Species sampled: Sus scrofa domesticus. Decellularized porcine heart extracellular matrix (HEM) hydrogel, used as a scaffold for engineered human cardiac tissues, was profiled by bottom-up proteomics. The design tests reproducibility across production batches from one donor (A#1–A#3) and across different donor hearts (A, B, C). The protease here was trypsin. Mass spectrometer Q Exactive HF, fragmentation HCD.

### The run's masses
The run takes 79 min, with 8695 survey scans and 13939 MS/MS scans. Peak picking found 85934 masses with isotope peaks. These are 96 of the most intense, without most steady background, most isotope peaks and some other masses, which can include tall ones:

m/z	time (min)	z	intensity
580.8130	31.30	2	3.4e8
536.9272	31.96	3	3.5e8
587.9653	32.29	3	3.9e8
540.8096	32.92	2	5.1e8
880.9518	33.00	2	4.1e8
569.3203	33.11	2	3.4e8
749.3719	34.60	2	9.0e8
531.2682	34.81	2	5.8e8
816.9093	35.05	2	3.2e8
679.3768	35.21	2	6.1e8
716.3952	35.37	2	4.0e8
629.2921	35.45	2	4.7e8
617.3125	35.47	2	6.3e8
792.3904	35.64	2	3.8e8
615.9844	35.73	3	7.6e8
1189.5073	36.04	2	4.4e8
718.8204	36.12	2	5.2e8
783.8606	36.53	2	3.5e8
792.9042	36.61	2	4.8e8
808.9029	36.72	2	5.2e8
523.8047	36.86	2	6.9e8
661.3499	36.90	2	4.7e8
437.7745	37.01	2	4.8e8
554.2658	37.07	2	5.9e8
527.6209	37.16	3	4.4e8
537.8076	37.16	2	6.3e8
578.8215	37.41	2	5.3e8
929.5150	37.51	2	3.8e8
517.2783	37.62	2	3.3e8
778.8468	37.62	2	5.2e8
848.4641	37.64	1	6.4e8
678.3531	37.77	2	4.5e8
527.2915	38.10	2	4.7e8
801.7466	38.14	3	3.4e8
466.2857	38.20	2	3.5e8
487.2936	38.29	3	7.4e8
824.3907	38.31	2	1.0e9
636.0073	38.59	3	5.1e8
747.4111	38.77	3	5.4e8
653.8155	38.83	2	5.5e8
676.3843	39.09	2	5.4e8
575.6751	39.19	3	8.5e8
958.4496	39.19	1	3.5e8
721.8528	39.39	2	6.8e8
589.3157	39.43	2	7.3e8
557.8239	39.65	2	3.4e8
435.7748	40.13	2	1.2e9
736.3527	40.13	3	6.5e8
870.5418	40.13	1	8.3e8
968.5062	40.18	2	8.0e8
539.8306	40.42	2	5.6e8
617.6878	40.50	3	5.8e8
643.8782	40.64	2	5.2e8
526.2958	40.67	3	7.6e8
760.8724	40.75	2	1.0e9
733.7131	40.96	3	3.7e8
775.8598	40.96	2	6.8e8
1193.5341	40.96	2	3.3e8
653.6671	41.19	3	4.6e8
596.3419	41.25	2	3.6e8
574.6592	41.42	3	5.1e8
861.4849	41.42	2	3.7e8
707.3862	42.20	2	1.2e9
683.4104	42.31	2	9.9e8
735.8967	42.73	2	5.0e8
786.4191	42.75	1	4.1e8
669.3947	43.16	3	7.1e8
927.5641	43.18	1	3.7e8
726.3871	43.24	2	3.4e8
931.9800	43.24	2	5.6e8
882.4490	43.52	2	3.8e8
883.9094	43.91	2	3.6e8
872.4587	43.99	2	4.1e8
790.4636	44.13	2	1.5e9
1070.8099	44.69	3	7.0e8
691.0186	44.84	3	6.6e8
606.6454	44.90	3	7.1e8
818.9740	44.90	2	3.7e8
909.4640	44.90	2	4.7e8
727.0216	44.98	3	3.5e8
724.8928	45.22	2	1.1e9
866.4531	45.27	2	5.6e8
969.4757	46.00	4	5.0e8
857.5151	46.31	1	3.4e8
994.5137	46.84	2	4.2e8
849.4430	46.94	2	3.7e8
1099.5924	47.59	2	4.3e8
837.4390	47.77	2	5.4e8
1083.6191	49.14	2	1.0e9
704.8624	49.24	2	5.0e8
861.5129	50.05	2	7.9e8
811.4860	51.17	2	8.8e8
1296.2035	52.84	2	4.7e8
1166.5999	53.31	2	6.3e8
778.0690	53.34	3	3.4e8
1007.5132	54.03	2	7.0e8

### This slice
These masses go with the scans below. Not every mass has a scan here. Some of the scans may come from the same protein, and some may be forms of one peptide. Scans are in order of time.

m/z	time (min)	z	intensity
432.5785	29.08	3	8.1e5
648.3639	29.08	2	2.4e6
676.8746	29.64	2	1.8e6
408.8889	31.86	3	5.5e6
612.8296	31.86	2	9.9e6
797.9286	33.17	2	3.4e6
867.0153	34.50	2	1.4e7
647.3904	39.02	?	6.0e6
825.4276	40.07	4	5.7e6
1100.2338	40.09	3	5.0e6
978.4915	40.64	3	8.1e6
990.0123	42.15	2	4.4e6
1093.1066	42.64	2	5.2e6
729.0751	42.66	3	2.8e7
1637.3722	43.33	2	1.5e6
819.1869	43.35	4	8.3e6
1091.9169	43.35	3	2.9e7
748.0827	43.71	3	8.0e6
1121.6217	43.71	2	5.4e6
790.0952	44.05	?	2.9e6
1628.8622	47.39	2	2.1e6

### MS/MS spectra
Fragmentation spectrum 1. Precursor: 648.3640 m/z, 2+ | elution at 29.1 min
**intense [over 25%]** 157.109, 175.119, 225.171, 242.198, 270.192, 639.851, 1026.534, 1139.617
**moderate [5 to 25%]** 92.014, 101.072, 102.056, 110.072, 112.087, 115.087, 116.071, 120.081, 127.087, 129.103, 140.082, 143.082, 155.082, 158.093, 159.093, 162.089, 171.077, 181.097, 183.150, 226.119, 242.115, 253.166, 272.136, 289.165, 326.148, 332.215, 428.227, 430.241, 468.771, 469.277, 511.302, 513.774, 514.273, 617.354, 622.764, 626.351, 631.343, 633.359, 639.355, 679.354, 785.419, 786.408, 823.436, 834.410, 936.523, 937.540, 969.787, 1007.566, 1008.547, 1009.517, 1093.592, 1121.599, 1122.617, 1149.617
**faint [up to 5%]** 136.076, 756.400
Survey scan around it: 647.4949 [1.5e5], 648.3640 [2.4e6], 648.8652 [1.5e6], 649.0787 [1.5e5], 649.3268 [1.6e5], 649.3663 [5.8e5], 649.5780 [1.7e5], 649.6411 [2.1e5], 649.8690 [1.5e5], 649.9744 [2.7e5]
First choice: RIPGSPTNLANR (99%)
Marked peaks: prec-NH3++ at 639.851, y(10) at 1026.534, y(1) at 175.119, y(1)-H2O at 157.109, a(2) at 242.198, b(2) at 270.192, y(11) at 1139.617, imm R-NH3 at 112.087, b(8) at 823.436, prec-H2O++ at 639.355, b(11) at 1121.599, b(2)-NH3 at 253.166, y(2)-NH3 at 272.136, y(7) at 785.419, y(10)++ at 513.774, b(5) at 511.302, PG internal at 155.082, b(10) at 1007.566, PGS internal at 242.115, PG-CO internal at 127.087, b(9)++ iso1 at 469.277, y(10)-NH3 at 1009.517, y(1)-NH3 at 158.093, y(8)-NH3++ at 428.227, b(9) at 936.523, b(9)++ at 468.771, y(2) at 289.165

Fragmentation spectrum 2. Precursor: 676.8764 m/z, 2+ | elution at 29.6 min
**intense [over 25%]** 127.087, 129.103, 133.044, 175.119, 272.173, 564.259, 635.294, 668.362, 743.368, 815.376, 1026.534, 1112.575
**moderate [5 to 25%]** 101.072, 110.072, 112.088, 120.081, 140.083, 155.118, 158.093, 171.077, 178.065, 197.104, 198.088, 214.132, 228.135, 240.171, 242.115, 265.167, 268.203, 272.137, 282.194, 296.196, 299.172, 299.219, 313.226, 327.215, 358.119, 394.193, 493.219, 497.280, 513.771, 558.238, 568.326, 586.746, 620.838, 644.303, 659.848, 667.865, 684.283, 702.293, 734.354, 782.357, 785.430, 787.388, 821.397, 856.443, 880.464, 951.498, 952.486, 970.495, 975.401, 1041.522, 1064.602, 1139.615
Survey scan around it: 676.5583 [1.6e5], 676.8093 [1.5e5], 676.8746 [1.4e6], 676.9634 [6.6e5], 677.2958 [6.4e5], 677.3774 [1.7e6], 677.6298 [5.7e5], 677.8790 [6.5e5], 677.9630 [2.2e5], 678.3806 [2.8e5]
Relative to scan 1, this peptide measures about 57.02 Da heavier. The peaks in common include scan 1's y(1), y(7), y(10), y(10)++ and y(11). Moved by the same mass, divided by the ion's charge: scan 1's b(2) to 327.215, b(5) to 568.326, b(8) to 880.464, b(9)++ to 497.280, b(10) to 1064.602.
First choice: (+57.02)-RIPGSPTNLANR (85%) or something unlisted (15%)
Marked peaks: y(10) at 1026.534, y(1) at 175.119, prec-NH3++ at 668.362, a(2) at 299.219, b(2) at 327.215, b(1) at 214.132, y(2)-NH3 at 272.137, imm R-NH3 at 112.088, prec-H2O++ at 667.865, y(7) at 785.430, y(10)++ at 513.771, NLA internal at 299.172, b(5) at 568.326, b(8) at 880.464, b(10) at 1064.602, y(1)-NH3 at 158.093, PGS internal at 242.115, b(9)++ at 497.280, y(11) at 1139.615

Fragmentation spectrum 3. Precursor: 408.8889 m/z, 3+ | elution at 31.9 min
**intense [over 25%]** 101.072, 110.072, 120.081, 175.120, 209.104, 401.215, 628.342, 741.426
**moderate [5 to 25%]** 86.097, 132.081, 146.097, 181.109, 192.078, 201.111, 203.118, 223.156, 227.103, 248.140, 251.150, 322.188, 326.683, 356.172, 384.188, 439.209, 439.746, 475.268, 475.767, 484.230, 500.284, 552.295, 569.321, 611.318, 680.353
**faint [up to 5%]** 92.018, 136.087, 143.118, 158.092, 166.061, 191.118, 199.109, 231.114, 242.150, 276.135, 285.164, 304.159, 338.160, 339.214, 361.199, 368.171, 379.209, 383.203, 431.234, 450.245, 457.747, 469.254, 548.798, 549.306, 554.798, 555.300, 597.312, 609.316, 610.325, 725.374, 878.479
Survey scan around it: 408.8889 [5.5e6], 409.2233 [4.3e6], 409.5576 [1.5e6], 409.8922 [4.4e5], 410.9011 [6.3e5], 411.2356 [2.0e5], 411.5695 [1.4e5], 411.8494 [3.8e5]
First choice: (+57.02)-AFAHLQVPER (90%)
Marked peaks: a(1) at 101.072, y(3) at 401.215, imm H at 110.072, y(1) at 175.120, y(6) at 741.426, AH internal at 209.104, y(5) at 628.342, imm F at 120.081, y(7)++ at 439.746, imm L/I at 86.097, y(4) at 500.284, a(2) at 248.140, y(3)-NH3 at 384.188, y(3)++ at 201.111, FAH internal at 356.172, AH-CO internal at 181.109, AHL internal at 322.188, HL internal at 251.150, HL-CO internal at 223.156, y(8)++ iso1 at 475.767, y(8)++ at 475.268, y(5)-NH3 at 611.318, a(5) at 569.321, b(4) at 484.230, PE internal at 227.103, b(5) at 597.312, AHLQ internal at 450.245, y(2) at 304.159, y(1)-NH3 at 158.092, y(7) at 878.479, b(6) at 725.374, y(7)-NH3++ at 431.234, HLQ internal at 379.209, b(2) at 276.135, y(9)++ at 548.798, FAHL internal at 469.254, y(3)-H2O at 383.203, LQ internal at 242.150, PE-CO internal at 199.109

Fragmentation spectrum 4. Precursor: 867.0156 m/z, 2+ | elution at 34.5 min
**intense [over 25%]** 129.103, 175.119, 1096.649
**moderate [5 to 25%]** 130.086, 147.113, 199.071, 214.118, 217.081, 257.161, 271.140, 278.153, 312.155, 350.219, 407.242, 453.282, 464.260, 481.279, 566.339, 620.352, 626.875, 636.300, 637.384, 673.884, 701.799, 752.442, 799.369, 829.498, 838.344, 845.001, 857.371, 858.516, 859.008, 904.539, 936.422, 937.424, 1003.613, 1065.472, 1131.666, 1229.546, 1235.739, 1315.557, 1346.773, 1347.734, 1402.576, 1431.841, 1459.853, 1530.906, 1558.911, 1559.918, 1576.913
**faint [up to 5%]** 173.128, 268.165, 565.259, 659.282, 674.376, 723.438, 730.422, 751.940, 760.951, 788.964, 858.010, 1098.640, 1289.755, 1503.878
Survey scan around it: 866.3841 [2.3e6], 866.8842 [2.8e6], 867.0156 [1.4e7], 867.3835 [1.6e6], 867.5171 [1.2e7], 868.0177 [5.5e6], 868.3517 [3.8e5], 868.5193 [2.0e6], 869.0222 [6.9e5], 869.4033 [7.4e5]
First choice: (+57.02)-VGGPLRPGIVQTGGIVR (70%) or something unlisted (30%)
Marked peaks: y(11) at 1096.649, y(1) at 175.119, a(1) at 129.103, y(16)-NH3 at 1559.918, b(6) at 637.384, b(16) at 1558.911, prec-NH3++ at 858.516, b(10) at 1003.613, a(5) at 453.282, b(9) at 904.539, b(11) at 1131.666, b(6)-NH3 at 620.352, y(8) at 829.498, b(14) at 1346.773, a(15) at 1431.841, b(15) at 1459.853, b(14)++ at 673.884, b(2) at 214.118, y(12)++ at 626.875, y(2)-NH3 at 257.161, b(3) at 271.140, b(11)++ at 566.339, y(15)-NH3++ iso1 at 752.442, y(16) at 1576.913, y(12)-NH3 at 1235.739, b(5) at 481.279, prec-H2O++ at 858.010, GPL internal at 268.165, y(15)-NH3++ at 751.940, y(7) at 730.422, b(13) at 1289.755, y(16)++ at 788.964, y(14)-NH3++ at 723.438

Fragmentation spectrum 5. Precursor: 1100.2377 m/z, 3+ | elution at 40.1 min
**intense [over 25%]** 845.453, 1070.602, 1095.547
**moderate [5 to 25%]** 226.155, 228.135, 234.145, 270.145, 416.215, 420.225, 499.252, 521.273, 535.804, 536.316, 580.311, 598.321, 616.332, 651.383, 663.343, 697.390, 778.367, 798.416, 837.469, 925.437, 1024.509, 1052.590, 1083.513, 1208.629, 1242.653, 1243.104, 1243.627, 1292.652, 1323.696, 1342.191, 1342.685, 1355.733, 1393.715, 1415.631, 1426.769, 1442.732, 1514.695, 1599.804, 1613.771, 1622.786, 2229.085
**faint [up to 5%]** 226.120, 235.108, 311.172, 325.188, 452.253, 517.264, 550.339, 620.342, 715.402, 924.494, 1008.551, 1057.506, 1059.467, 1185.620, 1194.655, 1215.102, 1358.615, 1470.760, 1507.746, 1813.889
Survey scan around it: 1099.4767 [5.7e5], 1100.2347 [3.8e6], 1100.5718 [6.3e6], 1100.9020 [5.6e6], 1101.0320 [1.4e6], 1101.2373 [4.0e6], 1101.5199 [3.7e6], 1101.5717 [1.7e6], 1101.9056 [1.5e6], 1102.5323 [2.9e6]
First choice: TSVQTVVVGHSVEFEC(+57.02)LALGDPKPQVTWSK (99%)
Marked peaks: y(9) at 1070.602, y(7) at 845.453, y(11) at 1242.653, y(9)++ at 535.804, y(4) at 521.273, b(6)-H2O at 598.321, PK internal at 226.155, y(24)++ iso1 at 1342.685, y(12) at 1355.733, y(13) at 1426.769, y(2) at 234.145, b(21) at 2229.085, b(5)-H2O at 499.252, b(3)-H2O at 270.145, b(13) at 1323.696, y(22)++ at 1243.104, y(3) at 420.225, b(15) at 1599.804, PKPQVT internal at 651.383, y(23)++ at 1292.652, b(4) at 416.215, b(6) at 616.332, VQ internal at 228.135, y(24)++ at 1342.191, y(9)-H2O at 1052.590, b(7)-H2O at 697.390, PKPQV internal at 550.339, y(10) at 1185.620, b(5) at 517.264, PQV internal at 325.188, b(7) at 715.402, y(5) at 620.342, PQ internal at 226.120, b(10) at 1008.551, b(12) at 1194.655, b(14) at 1470.760

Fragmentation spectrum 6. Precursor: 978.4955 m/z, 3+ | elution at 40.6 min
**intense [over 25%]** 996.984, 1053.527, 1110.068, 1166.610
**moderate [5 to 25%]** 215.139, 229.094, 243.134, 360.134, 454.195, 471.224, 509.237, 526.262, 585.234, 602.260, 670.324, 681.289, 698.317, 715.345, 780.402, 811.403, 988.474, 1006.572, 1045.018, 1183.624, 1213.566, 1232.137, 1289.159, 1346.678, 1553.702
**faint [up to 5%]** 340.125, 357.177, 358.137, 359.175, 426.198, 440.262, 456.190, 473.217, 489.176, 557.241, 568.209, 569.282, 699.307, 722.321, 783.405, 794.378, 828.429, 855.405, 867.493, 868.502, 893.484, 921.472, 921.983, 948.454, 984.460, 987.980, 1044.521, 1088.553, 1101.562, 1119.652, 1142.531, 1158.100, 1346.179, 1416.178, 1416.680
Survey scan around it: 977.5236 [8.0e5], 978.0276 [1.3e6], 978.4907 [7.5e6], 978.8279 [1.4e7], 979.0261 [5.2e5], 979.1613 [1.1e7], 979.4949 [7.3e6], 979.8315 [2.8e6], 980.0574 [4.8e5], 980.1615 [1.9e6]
First choice: LENNMLLLPSVRPQDAGTYVC(+57.02)TATNR (99%)
Marked peaks: y(18)++ at 996.984, y(20)++ at 1110.068, y(19)++ at 1053.527, y(21)++ at 1166.610, y(11) at 1213.566, y(22)++ at 1232.137, NNM internal at 360.134, b(5) at 602.260, b(6)-NH3 at 698.317, b(5)-NH3 at 585.234, y(14) at 1553.702, b(2) at 243.134, y(18)-NH3++ at 988.474, y(24)++ iso1 at 1346.678, NN internal at 229.094, b(7)-NH3 at 811.403, y(23)++ at 1289.159, b(4)-NH3 at 454.195, b(4) at 471.224, y(19)-NH3++ at 1045.018, a(2) at 215.139, b(6) at 715.345, NNML internal at 473.217, y(15)++ at 855.405, y(24)++ at 1346.179, y(20)-NH3++ at 1101.562, y(17)++ at 948.454, b(3) at 357.177, y(18)-H2O++ at 987.980, b(7) at 828.429, PSVR internal at 440.262, ENN internal at 358.137, ENN-H2O internal at 340.125, NML internal at 359.175, y(10) at 1142.531, ENNM internal at 489.176, y(6) at 722.321, y(19)-H2O++ at 1044.521, y(21)-NH3++ at 1158.100, y(8) at 984.460

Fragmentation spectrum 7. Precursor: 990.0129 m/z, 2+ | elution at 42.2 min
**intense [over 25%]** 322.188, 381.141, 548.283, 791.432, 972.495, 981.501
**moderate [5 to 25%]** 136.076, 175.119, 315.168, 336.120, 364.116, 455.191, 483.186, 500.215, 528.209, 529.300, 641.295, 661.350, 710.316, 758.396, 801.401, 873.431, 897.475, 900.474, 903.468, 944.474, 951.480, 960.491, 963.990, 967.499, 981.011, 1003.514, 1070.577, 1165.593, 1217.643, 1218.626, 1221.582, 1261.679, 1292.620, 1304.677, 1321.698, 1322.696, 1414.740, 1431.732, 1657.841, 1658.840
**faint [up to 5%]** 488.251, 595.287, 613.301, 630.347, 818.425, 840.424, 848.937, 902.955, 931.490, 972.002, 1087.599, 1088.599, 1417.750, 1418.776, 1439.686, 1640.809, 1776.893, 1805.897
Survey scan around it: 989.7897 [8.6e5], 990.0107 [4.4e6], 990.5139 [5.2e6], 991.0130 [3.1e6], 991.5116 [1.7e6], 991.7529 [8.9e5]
First choice: unidentified

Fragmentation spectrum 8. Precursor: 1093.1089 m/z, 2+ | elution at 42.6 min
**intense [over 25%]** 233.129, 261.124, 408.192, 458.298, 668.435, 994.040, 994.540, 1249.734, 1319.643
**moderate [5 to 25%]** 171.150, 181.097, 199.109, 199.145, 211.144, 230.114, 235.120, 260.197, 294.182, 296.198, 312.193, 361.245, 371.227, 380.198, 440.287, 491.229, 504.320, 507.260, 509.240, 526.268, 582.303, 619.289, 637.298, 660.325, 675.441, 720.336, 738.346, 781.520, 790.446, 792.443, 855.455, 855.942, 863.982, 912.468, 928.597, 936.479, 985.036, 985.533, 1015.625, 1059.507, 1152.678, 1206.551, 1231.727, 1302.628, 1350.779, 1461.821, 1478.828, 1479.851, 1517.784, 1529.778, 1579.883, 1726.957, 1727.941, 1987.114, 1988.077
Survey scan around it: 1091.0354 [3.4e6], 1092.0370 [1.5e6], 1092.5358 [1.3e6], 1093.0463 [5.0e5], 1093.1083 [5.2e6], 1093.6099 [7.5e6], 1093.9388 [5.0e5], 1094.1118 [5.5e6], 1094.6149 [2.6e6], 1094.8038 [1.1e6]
First choice: VVPYFTQTPHSFLPLPTIK (99%)
Marked peaks: y(11) at 1249.734, y(4) at 458.298, y(6) at 668.435, y(17)++ iso1 at 994.540, PY internal at 261.124, y(17)++ at 994.040, PY-CO internal at 233.129, PYF internal at 408.192, y(12) at 1350.779, y(14) at 1579.883, y(17)-NH3++ at 985.533, PYFTQT internal at 738.346, a(2) at 171.150, PYFTQ internal at 637.298, y(4)-H2O at 440.287, PYFT internal at 509.240, y(9) at 1015.625, y(2) at 260.197, PHSFL internal at 582.303, LPT-H2O internal at 294.182, y(7) at 781.520, b(2) at 199.145, y(17)-H2O++ at 985.036, y(10) at 1152.678, y(15)++ at 863.982, y(13) at 1478.828, TP-H2O internal at 181.097, y(15) at 1726.957, TP internal at 199.109, y(13)-NH3 at 1461.821, PH internal at 235.120, b(13) at 1517.784, VPYF internal at 507.260, y(8) at 928.597, b(15)-H2O++ at 855.455, b(15)-NH3++ at 855.942, y(14)++ at 790.446, y(3) at 361.245, LPT internal at 312.193, b(8) at 936.479, LP internal at 211.144, b(3) at 296.198, TQ internal at 230.114, y(11)-H2O at 1231.727

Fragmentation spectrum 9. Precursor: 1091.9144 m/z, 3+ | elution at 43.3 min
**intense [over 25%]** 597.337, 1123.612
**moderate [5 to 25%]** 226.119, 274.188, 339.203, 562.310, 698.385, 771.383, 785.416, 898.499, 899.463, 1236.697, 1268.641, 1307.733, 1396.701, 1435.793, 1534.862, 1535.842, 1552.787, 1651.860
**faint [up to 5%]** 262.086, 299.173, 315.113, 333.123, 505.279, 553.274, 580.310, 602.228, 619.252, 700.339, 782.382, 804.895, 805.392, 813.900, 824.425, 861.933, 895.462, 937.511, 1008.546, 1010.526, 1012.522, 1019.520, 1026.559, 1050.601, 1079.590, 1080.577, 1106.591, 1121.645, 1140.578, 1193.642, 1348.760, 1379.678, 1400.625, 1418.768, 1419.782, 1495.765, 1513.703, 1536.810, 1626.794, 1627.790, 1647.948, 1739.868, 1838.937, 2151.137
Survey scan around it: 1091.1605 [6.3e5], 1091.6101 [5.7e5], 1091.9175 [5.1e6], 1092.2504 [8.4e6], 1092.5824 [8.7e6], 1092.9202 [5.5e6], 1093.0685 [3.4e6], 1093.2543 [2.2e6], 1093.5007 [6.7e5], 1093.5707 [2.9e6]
First choice: C(+57.02)TATNAAGTTQSHVLLLVQALPQISTPPEVR (99%)
Marked peaks: y(10) at 1123.612, y(5) at 597.337, y(7) at 785.416, y(11) at 1236.697, y(12) at 1307.733, y(13) at 1435.793, y(8) at 898.499, PQ internal at 226.119, y(14) at 1534.862, y(2) at 274.188, y(10)++ at 562.310, y(6) at 698.385, LPQ internal at 339.203, b(16) iso1 at 1627.790, y(5)-NH3 at 580.310, y(13)-NH3 iso1 at 1419.782, b(3)-H2O at 315.113, y(9) at 1026.559, b(16) at 1626.794, b(17) at 1739.868, b(2) at 262.086, y(9)-H2O at 1008.546, b(6)-NH3 at 602.228, b(16)-NH3++ at 805.392, b(3) at 333.123, b(18) at 1838.937, b(16)++ at 813.900, b(16)-H2O++ at 804.895, b(15) at 1513.703, b(6) at 619.252, b(17)-NH3++ at 861.933, b(21) at 2151.137, y(5)++ at 299.173, y(15) at 1647.948, y(10)-NH3 at 1106.591, b(20)++ at 1019.520, y(13)-NH3 at 1418.768, b(14) at 1400.625, b(20)-H2O++ at 1010.526

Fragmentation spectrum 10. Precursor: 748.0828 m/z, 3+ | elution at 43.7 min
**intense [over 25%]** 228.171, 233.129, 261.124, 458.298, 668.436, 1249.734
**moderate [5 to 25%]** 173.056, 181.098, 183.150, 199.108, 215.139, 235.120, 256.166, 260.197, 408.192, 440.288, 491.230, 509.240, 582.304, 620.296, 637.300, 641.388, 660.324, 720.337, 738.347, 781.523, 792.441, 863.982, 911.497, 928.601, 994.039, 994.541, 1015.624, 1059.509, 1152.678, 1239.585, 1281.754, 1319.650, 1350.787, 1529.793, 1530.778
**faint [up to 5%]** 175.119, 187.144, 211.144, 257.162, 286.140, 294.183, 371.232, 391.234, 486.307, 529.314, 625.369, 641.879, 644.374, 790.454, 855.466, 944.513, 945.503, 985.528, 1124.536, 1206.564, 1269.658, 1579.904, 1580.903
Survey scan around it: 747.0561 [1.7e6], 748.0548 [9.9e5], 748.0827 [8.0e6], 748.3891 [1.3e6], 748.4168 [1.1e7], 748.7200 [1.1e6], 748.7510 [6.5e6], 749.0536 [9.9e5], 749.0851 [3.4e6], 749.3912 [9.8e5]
Compared with scan 8, the neutral mass is about 57.02 Da heavier. Shared peaks include that scan's y(9), y(10), y(11), y(12), y(14), y(14)++, y(15)++ and y(17)++. Moved by the same mass: that scan's b(2) to 256.166.
First choice: (+57.02)-VVPYFTQTPHSFLPLPTIK (65%) or something unlisted (35%)
Marked peaks: a(2) at 228.171, y(4) at 458.298, y(11) at 1249.734, PY-CO internal at 233.129, y(6) at 668.436, PY internal at 261.124, b(2) at 256.166, y(17)++ iso1 at 994.541, LP-CO internal at 183.150, PYF internal at 408.192, y(17)++ at 994.039, y(9) at 1015.624, y(2) at 260.197, y(15)++ at 863.982, y(12) at 1350.787, y(4)-H2O at 440.288, PHSFL internal at 582.304, PYFTQT internal at 738.347, y(10) at 1152.678, TP-H2O internal at 181.098, PYFT internal at 509.240, PH internal at 235.120, TP internal at 199.108, PYFTQ internal at 637.300, y(7) at 781.523, TI internal at 215.139, y(8) at 928.601, LP internal at 211.144, y(14)++ at 790.454, y(16)++ at 945.503, y(14) iso1 at 1580.903, y(17)-NH3++ at 985.528, y(14) at 1579.904, y(15)-NH3++ at 855.466, y(11)++ at 625.369, TI-CO internal at 187.144

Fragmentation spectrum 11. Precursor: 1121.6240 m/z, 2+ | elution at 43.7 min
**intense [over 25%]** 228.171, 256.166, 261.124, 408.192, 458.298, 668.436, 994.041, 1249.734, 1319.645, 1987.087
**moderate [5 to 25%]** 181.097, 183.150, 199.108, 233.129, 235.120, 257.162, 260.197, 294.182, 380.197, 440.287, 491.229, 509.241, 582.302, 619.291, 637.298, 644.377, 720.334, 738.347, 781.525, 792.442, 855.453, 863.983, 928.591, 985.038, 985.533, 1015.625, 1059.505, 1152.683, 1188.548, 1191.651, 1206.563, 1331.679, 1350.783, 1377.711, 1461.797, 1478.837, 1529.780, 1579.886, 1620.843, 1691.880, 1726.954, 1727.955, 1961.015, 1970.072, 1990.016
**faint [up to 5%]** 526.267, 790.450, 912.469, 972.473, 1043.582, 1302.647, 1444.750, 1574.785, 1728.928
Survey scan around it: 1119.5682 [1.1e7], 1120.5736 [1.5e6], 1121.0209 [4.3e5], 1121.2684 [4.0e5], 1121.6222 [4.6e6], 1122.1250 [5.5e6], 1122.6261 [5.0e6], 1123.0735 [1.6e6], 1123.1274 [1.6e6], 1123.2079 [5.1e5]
Against scan 8, the neutral mass is about 57.03 Da heavier. Shared peaks include that scan's y(11), y(12), y(13), y(14), y(14)++, y(15), y(15)++ and y(17)++.
First choice: (+57.02)-VVPYFTQTPHSFLPLPTIK (80%) or something unlisted (20%)
Marked peaks: a(2) at 228.171, y(11) at 1249.734, y(4) at 458.298, y(6) at 668.436, y(17) at 1987.087, y(17)++ at 994.041, PY internal at 261.124, PYF internal at 408.192, b(2) at 256.166, PY-CO internal at 233.129, y(12) at 1350.783, PYFTQT internal at 738.347, y(14) at 1579.886, PYFTQ internal at 637.298, PYFT internal at 509.241, y(9) at 1015.625, y(17)-NH3++ at 985.533, y(4)-H2O at 440.287, PHSFL internal at 582.302, y(2) at 260.197, y(10) at 1152.683, y(17)-H2O++ at 985.038, y(7) at 781.525, y(15) iso1 at 1727.955, y(15) at 1726.954, y(13) at 1478.837, y(8) at 928.591, PH internal at 235.120, TP internal at 199.108, y(15)++ at 863.983, TP-H2O internal at 181.097, y(18)++ at 1043.582, y(14)++ at 790.450

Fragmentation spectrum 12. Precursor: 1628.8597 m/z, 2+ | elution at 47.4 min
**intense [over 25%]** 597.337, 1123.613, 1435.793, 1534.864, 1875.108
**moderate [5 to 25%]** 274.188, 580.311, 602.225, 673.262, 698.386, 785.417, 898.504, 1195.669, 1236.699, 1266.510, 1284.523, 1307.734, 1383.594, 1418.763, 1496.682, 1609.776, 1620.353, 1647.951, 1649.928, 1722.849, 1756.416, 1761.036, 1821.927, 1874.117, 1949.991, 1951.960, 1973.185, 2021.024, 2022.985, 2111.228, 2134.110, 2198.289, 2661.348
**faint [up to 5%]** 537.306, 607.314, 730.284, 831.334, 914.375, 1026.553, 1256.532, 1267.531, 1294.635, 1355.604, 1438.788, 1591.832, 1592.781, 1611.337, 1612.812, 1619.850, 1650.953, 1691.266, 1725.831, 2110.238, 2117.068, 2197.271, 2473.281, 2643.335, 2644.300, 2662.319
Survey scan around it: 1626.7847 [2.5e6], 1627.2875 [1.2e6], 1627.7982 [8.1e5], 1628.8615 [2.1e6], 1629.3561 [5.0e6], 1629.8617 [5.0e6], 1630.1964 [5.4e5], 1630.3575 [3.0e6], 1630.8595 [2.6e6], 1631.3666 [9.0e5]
Relative to scan 9, this peptide measures about 17.02 Da lighter. Recurring here: scan 9's y(8), y(9), y(10), y(11), y(12), y(13), y(14) and y(15). Shifted by that mass: scan 9's b(6) to 602.225, b(14) to 1383.594, b(15) to 1496.682, b(16) to 1609.776, b(17) to 1722.849.
First choice: C(+39.99)TATNAAGTTQSHVLLLVQALPQISTPPEVR (70%) or something unlisted (30%)
Marked peaks: y(10) at 1123.613, y(5) at 597.337, y(17) iso1 at 1875.108, y(13) at 1435.793, y(14) at 1534.864, y(15) at 1647.951, b(14) at 1383.594, y(17) at 1874.117, b(15) at 1496.682, b(21) at 2134.110, b(16) at 1609.776, y(11) at 1236.699, b(6) at 602.225, y(16) at 1761.036, y(12) at 1307.734, y(7) at 785.417, b(17) at 1722.849, b(13) at 1284.523, b(18) at 1821.927, y(2) at 274.188, y(18) at 1973.185, b(20) at 2021.024, prec-NH3++ at 1620.353, b(13)-H2O at 1266.510, y(6) at 698.386, b(19) at 1949.991, y(19) iso1 at 2111.228, y(20) iso1 at 2198.289, y(5)-NH3 at 580.311, y(13)-NH3 at 1418.763, b(7) at 673.262, y(8) at 898.504, a(13) at 1256.532, prec-H2O++ at 1619.850, b(9) at 831.334, y(19) at 2110.238, y(9) at 1026.553, b(26)-NH3 at 2643.335, b(8) at 730.284, b(10)-H2O at 914.375, a(14) at 1355.604, y(20) at 2197.271, b(21)-NH3 at 2117.068

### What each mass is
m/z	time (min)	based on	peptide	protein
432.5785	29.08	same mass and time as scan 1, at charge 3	RIPGSPTNLANR	Basement membrane-specific heparan sulfate proteoglycan core protein (A0A481BCW8)
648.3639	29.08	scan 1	RIPGSPTNLANR	Basement membrane-specific heparan sulfate proteoglycan core protein (A0A481BCW8)
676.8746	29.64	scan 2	(+57.02)-RIPGSPTNLANR	Basement membrane-specific heparan sulfate proteoglycan core protein (A0A481BCW8)
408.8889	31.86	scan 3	(+57.02)-AFAHLQVPER	Basement membrane-specific heparan sulfate proteoglycan core protein (A0A481BCW8)
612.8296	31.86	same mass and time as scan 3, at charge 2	(+57.02)-AFAHLQVPER	Basement membrane-specific heparan sulfate proteoglycan core protein (A0A481BCW8)
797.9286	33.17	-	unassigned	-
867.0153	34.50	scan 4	(+57.02)-VGGPLRPGIVQTGGIVR (uncertain)	Basement membrane-specific heparan sulfate proteoglycan core protein (A0A481BCW8), if the peptide is right
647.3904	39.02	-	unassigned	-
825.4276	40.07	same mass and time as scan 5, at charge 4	TSVQTVVVGHSVEFEC(+57.02)LALGDPKPQVTWSK	Basement membrane-specific heparan sulfate proteoglycan core protein (A0A481BCW8)
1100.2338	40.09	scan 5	TSVQTVVVGHSVEFEC(+57.02)LALGDPKPQVTWSK	Basement membrane-specific heparan sulfate proteoglycan core protein (A0A481BCW8)
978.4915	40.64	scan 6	LENNMLLLPSVRPQDAGTYVC(+57.02)TATNR	Basement membrane-specific heparan sulfate proteoglycan core protein (A0A481BCW8)
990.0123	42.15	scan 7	unassigned	-
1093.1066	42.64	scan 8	VVPYFTQTPHSFLPLPTIK	Basement membrane-specific heparan sulfate proteoglycan core protein (A0A481BCW8)
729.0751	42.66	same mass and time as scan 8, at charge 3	VVPYFTQTPHSFLPLPTIK	Basement membrane-specific heparan sulfate proteoglycan core protein (A0A481BCW8)
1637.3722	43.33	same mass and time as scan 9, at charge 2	C(+57.02)TATNAAGTTQSHVLLLVQALPQISTPPEVR	Basement membrane-specific heparan sulfate proteoglycan core protein (A0A481BCW8)
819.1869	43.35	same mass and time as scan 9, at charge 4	C(+57.02)TATNAAGTTQSHVLLLVQALPQISTPPEVR	Basement membrane-specific heparan sulfate proteoglycan core protein (A0A481BCW8)
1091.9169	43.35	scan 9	C(+57.02)TATNAAGTTQSHVLLLVQALPQISTPPEVR	Basement membrane-specific heparan sulfate proteoglycan core protein (A0A481BCW8)
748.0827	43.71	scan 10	(+57.02)-VVPYFTQTPHSFLPLPTIK (uncertain)	Basement membrane-specific heparan sulfate proteoglycan core protein (A0A481BCW8), if the peptide is right
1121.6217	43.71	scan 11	(+57.02)-VVPYFTQTPHSFLPLPTIK (uncertain)	Basement membrane-specific heparan sulfate proteoglycan core protein (A0A481BCW8), if the peptide is right
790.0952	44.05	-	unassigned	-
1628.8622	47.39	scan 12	C(+39.99)TATNAAGTTQSHVLLLVQALPQISTPPEVR (uncertain)	Basement membrane-specific heparan sulfate proteoglycan core protein (A0A481BCW8), if the peptide is right

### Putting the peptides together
- Scans 1, 2, 3, 5, 6, 8 and 9: 6 peptides of Basement membrane-specific heparan sulfate proteoglycan core protein (A0A481BCW8). These scans cover residues 3507-3536, 3567-3597, 3633-3658, 3664-3692 and 3720-3731 of its 4403 residues. Scans 4, 10, 11 and 12 may belong here too.